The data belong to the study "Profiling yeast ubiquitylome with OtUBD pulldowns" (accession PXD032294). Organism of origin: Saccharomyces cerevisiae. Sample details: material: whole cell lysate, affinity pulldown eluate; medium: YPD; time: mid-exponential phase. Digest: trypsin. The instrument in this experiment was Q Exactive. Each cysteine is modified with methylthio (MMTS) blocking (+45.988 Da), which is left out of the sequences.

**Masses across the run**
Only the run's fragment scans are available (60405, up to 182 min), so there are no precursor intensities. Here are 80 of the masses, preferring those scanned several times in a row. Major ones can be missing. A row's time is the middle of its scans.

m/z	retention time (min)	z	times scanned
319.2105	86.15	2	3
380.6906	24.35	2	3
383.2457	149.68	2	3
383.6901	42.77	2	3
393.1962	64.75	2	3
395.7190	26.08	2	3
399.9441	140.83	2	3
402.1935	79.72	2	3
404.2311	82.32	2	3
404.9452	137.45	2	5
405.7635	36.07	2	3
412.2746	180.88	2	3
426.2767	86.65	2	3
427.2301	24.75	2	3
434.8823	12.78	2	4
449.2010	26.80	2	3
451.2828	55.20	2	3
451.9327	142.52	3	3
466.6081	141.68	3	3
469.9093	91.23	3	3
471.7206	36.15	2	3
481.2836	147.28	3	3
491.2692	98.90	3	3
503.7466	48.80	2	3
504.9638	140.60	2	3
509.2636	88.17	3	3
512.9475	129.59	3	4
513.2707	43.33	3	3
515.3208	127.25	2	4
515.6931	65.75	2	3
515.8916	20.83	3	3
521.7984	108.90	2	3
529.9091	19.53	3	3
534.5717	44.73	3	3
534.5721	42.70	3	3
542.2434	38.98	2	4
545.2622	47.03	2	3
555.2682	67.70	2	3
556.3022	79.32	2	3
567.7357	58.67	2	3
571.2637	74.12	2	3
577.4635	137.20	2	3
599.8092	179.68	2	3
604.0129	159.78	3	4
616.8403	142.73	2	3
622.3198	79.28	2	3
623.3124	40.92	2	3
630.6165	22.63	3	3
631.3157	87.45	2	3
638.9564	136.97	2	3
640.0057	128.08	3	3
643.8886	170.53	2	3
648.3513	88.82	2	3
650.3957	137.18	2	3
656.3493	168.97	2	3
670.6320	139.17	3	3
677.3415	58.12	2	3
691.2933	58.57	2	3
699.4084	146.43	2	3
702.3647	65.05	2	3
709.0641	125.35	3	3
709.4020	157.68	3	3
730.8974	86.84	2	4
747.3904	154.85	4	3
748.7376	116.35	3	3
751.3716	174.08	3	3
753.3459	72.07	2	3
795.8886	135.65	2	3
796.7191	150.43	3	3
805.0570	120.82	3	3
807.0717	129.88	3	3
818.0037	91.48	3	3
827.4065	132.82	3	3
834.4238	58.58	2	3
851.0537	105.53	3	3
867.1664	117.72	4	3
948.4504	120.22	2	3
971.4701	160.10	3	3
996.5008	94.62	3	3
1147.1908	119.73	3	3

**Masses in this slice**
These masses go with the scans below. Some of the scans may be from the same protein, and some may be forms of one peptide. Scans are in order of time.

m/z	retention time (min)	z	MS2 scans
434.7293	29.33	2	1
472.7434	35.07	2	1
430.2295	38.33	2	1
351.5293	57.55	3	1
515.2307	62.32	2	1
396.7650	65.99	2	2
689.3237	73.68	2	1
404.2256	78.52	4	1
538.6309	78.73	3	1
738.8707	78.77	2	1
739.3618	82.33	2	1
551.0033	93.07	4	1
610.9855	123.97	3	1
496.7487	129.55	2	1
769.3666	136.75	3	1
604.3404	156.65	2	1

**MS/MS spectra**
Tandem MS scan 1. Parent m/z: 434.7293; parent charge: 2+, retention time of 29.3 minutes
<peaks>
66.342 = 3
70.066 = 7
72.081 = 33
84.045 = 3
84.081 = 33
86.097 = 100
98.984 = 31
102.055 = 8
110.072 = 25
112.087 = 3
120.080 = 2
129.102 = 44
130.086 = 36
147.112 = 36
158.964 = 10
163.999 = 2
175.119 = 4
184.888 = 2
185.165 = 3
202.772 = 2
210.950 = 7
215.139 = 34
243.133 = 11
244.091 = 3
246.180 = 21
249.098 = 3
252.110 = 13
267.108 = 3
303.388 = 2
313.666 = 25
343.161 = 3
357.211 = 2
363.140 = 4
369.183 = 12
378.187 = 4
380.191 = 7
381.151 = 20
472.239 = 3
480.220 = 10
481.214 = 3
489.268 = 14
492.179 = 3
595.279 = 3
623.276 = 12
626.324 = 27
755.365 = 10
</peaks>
Suggested sequence: none found

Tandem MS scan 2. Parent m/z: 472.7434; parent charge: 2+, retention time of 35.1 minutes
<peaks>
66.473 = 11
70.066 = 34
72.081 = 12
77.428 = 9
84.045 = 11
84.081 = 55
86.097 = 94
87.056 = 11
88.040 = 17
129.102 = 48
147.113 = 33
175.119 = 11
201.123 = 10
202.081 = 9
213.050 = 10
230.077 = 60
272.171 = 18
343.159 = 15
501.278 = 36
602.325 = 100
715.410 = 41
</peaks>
Suggested sequence: NDLTTQPR - very high
Assigned peaks:
ion	m/z
y1	175.119
y2	272.171
y4	501.278
y5	602.325
y6	715.410
b2	230.077
b3	343.159
b2-17	213.050
a1	87.056
a2	202.081
immonium P	70.066
immonium Q-17	84.045
immonium L/I	86.097
immonium D	88.040

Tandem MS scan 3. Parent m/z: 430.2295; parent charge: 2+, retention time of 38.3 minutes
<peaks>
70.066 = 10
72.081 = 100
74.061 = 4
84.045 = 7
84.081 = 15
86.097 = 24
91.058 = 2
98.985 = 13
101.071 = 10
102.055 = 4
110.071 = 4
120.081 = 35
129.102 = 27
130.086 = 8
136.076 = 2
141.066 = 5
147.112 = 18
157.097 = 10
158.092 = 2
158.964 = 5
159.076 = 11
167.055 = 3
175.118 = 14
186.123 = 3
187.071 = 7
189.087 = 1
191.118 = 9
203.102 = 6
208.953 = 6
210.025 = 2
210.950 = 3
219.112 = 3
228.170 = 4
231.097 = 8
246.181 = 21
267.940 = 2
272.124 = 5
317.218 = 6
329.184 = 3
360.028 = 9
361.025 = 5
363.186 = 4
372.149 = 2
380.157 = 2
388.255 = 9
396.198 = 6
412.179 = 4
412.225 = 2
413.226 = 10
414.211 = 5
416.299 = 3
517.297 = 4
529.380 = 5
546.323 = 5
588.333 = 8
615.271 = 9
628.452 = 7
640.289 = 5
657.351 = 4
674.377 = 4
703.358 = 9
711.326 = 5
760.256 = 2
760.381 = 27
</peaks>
Suggested sequence: VGDAEAGLK - very high
Assigned peaks:
ion	m/z
y1	147.112
y3	317.218
y4	388.255
y5	517.297
y6	588.333
y7	703.358
y8	760.381
b2	157.097
b3	272.124
y1-17	130.086
a2	129.102
int DA-28	159.076
int DA	187.071
immonium V	72.081
immonium E-18	84.045
immonium K-17	84.081
immonium L/I	86.097
immonium E	102.055

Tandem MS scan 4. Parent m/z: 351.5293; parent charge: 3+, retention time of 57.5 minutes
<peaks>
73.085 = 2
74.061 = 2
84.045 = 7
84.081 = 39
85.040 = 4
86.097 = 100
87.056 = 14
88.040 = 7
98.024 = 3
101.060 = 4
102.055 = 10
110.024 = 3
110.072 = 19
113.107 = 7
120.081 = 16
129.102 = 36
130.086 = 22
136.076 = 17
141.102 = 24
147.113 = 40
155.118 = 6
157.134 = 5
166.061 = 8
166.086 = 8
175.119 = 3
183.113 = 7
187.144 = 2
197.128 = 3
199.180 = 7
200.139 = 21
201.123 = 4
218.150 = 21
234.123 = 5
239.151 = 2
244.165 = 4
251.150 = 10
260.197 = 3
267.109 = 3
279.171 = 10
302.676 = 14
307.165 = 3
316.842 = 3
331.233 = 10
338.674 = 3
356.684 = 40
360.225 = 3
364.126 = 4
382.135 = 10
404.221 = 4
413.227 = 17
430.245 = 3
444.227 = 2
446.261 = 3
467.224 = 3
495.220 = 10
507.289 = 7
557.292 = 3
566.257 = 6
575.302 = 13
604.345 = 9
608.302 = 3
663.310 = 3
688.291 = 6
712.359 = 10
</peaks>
Suggested sequence: NLIHEDIAK - very high
Assigned peaks:
ion	m/z
y1	147.113
y1^2+	74.061
y2	218.150
y3	331.233
y4	446.261
y5	575.302
y6	712.359
y6^2+	356.684
y7^2+	413.227
y1-18	129.102
y1-17	130.086
y2-17	201.123
y5-18	557.292
y7-18^2+	404.221
a1	87.056
a2	200.139
int IH	251.150
int HE	267.109
int HED-18	364.126
int HED	382.135
int IHED	495.220
immonium E-18	84.045
immonium K-17	84.081
immonium L/I	86.097
immonium D	88.040
immonium E	102.055
immonium H	110.072

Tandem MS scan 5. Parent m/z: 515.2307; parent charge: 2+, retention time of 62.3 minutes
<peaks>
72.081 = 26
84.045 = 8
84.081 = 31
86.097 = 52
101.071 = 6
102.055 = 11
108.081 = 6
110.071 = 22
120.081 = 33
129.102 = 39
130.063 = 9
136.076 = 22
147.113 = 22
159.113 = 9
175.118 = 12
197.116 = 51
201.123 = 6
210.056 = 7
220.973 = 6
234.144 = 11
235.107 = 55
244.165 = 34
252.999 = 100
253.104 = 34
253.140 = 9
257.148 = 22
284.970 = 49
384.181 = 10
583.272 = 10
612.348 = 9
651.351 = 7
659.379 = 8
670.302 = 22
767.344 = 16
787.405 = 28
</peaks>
Suggested sequence: DFPSYGESK - high
Assigned peaks:
ion	m/z
y1	147.113
y2	234.144
y5	583.272
y6	670.302
y7^2+	384.181
y1-18	129.102
a2	235.107
immonium E-18	84.045
immonium K-17	84.081
immonium E	102.055
immonium F	120.081
immonium Y	136.076

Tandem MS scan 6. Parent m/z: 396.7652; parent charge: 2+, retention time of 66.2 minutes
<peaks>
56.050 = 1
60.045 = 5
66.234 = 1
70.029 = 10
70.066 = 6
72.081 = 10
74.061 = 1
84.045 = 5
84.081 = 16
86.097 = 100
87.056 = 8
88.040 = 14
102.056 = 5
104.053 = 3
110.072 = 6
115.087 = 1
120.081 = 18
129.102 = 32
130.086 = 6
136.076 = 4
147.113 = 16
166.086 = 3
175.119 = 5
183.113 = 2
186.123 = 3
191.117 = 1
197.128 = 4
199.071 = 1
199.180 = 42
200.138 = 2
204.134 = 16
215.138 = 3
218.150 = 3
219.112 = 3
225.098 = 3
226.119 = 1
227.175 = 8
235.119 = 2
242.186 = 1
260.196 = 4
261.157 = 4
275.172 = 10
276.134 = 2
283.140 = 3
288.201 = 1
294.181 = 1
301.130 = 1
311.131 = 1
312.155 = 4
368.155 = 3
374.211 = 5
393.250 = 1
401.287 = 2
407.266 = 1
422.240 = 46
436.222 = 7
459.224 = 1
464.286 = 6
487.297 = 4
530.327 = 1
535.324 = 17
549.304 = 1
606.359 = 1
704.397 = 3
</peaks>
Suggested sequence: unidentified

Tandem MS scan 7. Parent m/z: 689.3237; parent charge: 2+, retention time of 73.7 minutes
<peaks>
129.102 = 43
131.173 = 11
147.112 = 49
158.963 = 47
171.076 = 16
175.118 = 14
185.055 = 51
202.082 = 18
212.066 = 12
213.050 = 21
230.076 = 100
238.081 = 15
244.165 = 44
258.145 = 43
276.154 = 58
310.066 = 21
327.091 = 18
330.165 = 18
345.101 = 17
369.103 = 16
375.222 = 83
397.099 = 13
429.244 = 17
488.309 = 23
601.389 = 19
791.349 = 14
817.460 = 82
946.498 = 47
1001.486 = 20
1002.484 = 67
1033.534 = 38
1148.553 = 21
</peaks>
Suggested sequence: DNDSETDLIVEK - very high
Assigned peaks:
ion	m/z
y1	147.112
y2	276.154
y3	375.222
y4	488.309
y5	601.389
y7	817.460
y8	946.498
y9	1033.534
y10	1148.553
b2	230.076
b3	345.101
y1-18	129.102
y2-18	258.145
b2-18	212.066
b2-17	213.050
b3-18	327.091
a2	202.082
int TDL	330.165

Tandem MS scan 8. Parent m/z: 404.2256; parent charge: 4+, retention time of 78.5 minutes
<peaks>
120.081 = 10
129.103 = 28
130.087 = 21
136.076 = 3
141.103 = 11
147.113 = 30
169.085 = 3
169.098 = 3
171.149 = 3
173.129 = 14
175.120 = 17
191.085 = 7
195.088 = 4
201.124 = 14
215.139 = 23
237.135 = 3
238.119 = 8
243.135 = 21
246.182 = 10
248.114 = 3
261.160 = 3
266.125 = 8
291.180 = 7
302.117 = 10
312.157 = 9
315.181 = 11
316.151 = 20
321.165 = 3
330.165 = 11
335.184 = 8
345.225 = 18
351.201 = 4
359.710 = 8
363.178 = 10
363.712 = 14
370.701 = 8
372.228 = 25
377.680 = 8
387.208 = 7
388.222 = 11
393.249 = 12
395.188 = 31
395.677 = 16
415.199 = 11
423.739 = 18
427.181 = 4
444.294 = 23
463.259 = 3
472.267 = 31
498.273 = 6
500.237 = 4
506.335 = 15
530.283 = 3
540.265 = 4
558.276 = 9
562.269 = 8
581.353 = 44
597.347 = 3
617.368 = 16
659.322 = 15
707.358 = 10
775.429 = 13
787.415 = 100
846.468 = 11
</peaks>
Suggested sequence: LESLDIPAGHHVAVR - very high
Assigned peaks:
ion	m/z
y1	175.120
y3	345.225
y4	444.294
y5	581.353
y5^2+	291.180
y6^2+	359.710
y7	775.429
y7^2+	388.222
y8	846.468
y8^2+	423.739
y9^2+	472.267
y9^3+	315.181
b2	243.135
b3	330.165
b5	558.276
y6-17^2+	351.201
b3-18	312.157
b5-18	540.265
a2	215.139
a5	530.283
int AGH	266.125
int SLD	316.151
int PAGH	363.178
int PAGHH	500.237

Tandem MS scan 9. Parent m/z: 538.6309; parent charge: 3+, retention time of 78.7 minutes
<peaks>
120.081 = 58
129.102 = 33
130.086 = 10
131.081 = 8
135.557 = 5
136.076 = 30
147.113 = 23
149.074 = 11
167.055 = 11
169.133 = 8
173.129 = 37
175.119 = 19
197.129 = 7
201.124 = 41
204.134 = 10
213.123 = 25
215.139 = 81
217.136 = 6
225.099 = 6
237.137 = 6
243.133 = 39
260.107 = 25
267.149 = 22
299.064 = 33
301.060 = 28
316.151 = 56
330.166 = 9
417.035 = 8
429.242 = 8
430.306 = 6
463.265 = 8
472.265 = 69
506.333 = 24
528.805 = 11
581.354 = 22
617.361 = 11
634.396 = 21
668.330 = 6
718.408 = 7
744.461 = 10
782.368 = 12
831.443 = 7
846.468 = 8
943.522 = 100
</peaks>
The same neutral mass as scan 8, in a different charge state and at about the same time. Recurring here: that scan's b2, b3, y1, y5, y8 and y9^2+.
Suggested sequence: LESLDIPAGHHVAVR - very high
Assigned peaks:
ion	m/z
y1	175.119
y5	581.354
y6	718.408
y8	846.468
y9	943.522
y9^2+	472.265
y10^2+	528.805
b2	243.133
b3	330.166
a2	215.139
int SLD	316.151

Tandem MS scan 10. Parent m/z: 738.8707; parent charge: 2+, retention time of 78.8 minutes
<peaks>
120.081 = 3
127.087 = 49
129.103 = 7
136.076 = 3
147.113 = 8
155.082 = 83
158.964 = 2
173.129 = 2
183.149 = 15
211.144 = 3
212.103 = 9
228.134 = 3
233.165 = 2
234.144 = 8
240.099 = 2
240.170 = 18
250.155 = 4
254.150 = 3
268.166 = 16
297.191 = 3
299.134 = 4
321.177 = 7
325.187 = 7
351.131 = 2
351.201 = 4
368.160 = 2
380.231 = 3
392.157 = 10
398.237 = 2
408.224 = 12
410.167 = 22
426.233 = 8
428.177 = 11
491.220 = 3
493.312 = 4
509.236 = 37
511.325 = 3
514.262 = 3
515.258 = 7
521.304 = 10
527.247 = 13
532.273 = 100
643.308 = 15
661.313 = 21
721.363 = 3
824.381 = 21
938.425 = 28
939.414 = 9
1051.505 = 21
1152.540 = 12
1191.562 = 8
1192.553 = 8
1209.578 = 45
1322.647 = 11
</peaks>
Suggested sequence: GPIGTLNYEPNSSK - very high
Assigned peaks:
ion	m/z
y1	147.113
y2	234.144
y3	321.177
y5	532.273
y6	661.313
y7	824.381
y8	938.425
y9	1051.505
y10	1152.540
y11	1209.578
y12	1322.647
b2	155.082
b3	268.166
b4	325.187
b5	426.233
y1-18	129.103
y5-18	514.262
y6-18	643.308
y11-18	1191.562
y11-17	1192.553
b3-18	250.155
b5-18	408.224
b6-18	521.304
a2	127.087
a3	240.170
a4	297.191
int PI-28	183.149
int PI	211.144
int PN	212.103
int LN	228.134
int PNS	299.134
int EPNS	428.177
immonium Y	136.076

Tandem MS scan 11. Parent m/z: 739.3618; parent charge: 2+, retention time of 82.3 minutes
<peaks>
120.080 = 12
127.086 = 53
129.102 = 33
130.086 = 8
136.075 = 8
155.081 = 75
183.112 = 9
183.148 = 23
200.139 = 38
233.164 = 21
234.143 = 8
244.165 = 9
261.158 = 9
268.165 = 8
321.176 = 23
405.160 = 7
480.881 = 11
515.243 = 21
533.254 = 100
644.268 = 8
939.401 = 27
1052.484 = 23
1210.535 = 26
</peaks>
Relative to scan 10, this peptide measures about 0.98 Da heavier. Shared peaks include that scan's b2, b3, y2 and y3. Shifted by that mass: that scan's y5 to 533.254, y8 to 939.401, y9 to 1052.484.
Suggested sequence: GPIGTLNYEPN[Deamidated]SSK - very high
Assigned peaks:
ion	m/z
y2	234.143
y3	321.176
y5	533.254
y8	939.401
y9	1052.484
b2	155.081
b3	268.165
y1-18	129.102
y1-17	130.086
y5-18	515.243
a2	127.086
immonium Y	136.075

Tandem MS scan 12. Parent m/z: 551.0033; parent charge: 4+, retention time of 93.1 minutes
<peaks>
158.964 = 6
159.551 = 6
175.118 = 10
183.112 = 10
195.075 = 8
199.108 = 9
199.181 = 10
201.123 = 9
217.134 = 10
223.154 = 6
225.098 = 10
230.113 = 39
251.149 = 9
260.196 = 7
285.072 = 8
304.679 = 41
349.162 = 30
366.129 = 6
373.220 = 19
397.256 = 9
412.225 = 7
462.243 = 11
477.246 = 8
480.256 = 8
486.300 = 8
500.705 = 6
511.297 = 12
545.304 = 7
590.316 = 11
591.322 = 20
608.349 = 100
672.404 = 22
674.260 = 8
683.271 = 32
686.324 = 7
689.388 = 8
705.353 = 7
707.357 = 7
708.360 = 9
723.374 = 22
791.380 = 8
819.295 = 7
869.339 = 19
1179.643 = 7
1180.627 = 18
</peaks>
Suggested sequence: TQIHSHFCYSDLDPNHIK - very high
Assigned peaks:
ion	m/z
y2	260.196
y3	397.256
y4	511.297
y5	608.349
y5^2+	304.679
y6	723.374
b2	230.113
b4	480.256
b8^2+	500.705
b11^2+	683.271
y5-17	591.322
b4-18	462.243
b11-18^2+	674.260
int IH-28	223.154
int HS	225.098
int IH	251.149
int PNH	349.162
int YSD	366.129

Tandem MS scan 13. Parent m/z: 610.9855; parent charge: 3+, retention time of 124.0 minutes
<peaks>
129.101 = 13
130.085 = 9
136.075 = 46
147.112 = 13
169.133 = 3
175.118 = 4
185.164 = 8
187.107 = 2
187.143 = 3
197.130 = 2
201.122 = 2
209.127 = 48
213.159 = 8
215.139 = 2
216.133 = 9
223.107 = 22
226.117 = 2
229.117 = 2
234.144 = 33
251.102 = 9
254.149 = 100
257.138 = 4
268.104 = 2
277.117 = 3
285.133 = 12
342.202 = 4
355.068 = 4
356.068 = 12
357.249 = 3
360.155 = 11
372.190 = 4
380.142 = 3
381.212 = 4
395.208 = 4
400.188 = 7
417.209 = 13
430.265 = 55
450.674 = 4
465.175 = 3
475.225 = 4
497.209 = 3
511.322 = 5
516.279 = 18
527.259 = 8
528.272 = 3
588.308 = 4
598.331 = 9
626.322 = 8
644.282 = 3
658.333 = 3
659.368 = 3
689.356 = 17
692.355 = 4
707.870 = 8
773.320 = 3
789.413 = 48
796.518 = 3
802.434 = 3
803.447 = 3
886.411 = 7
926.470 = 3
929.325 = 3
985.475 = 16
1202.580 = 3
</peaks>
Suggested sequence: unknown

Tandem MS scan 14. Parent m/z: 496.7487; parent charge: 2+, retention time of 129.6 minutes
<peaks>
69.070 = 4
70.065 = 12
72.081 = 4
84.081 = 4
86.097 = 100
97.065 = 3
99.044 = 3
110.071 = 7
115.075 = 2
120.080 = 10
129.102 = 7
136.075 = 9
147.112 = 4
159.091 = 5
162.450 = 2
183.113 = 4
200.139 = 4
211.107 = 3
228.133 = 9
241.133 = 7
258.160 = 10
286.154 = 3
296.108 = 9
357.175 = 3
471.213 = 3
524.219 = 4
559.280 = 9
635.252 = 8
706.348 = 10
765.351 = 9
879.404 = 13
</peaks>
Suggested sequence: INLQDICK - very high
Assigned peaks:
ion	m/z
y1	147.112
y2	296.108
y4	524.219
y6	765.351
y7	879.404
b2	228.133
y1-18	129.102
y5-17	635.252
b2-17	211.107
a2	200.139
int LQD	357.175
immonium K-17	84.081
immonium L/I	86.097

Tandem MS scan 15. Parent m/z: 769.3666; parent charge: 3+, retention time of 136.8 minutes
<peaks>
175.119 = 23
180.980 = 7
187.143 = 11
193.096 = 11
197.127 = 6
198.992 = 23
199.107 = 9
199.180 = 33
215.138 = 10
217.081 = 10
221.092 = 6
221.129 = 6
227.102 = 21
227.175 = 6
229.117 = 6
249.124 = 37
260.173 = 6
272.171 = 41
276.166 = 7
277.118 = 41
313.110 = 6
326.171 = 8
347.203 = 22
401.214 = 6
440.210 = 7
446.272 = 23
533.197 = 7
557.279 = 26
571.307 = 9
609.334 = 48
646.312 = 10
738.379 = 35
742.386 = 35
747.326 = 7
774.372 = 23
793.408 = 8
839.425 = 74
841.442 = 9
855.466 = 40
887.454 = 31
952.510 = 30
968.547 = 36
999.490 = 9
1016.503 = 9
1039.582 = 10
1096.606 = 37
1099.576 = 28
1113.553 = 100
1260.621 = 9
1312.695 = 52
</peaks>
Suggested sequence: GYSENPVENSQFLTEYVATR picked at isotope +2 - very high
Assigned peaks:
ion	m/z
y1	175.119
y2	276.166
y3	347.203
y4	446.272
y5	609.334
y6	738.379
y7	839.425
y8	952.510
y9	1099.576
b2	221.092
b7	747.326
b5-18	533.197
a2	193.096
int PVE	326.171

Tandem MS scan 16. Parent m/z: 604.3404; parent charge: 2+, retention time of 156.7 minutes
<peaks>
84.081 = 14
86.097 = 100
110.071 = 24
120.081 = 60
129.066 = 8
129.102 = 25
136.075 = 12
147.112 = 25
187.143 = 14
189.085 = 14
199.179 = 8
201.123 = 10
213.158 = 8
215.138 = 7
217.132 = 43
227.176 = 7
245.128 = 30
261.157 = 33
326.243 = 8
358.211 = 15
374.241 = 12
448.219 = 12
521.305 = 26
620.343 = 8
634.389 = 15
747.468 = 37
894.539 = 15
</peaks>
Suggested sequence: DTPFILFLNK - very high
Assigned peaks:
ion	m/z
y1	147.112
y2	261.157
y3	374.241
y4	521.305
y5	634.389
y6	747.468
y7	894.539
y1-18	129.102
a2	189.085
int IL-28	199.179
int PF-28	217.132
int IL	227.176
int PF	245.128
int PFI	358.211
immonium K-17	84.081
immonium L/I	86.097
immonium F	120.081

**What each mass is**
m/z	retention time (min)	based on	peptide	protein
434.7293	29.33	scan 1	not assigned	-
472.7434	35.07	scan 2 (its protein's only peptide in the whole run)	NDLTTQPR	SSK2 (rests on one peptide)
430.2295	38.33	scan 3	VGDAEAGLK	GPA1
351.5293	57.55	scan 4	NLIHEDIAK	GPA1
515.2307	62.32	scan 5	DFPSYGESK	YBP1
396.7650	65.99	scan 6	not assigned	-
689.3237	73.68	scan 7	DNDSETDLIVEK	YBP1
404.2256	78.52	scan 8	LESLDIPAGHHVAVR	PGA3
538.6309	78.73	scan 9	LESLDIPAGHHVAVR	PGA3
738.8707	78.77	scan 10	GPIGTLNYEPNSSK	PGA3
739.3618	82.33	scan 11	GPIGTLNYEPN[Deamidated]SSK	PGA3
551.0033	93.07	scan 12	TQIHSHFCYSDLDPNHIK	MET6
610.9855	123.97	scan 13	not assigned	-
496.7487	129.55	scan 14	INLQDICK	GPA1
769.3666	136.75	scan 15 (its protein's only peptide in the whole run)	GYSENPVENSQFLTEYVATR picked at isotope +2	SLT2 (rests on one peptide)
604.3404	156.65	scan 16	DTPFILFLNK	GPA1

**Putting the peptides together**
- Scans 3, 4, 14 and 16: 4 peptides of Guanine nucleotide-binding protein alpha-1 subunit (GPA1, P08539). These scans cover residues 202-209, 235-243, 380-389 and 413-421 of its 472 residues.
- Scans 5 and 7: 2 peptides of YAP1-binding protein 1 (YBP1, P38315). These scans cover residues 163-171 and 549-560 of its 674 residues.
- Scans 8, 9, 10 and 11: 2 peptides of Plasma membrane-associated coenzyme Q6 reductase PGA3 (PGA3, Q12746). These scans cover residues 98-112 and 165-178 of its 312 residues.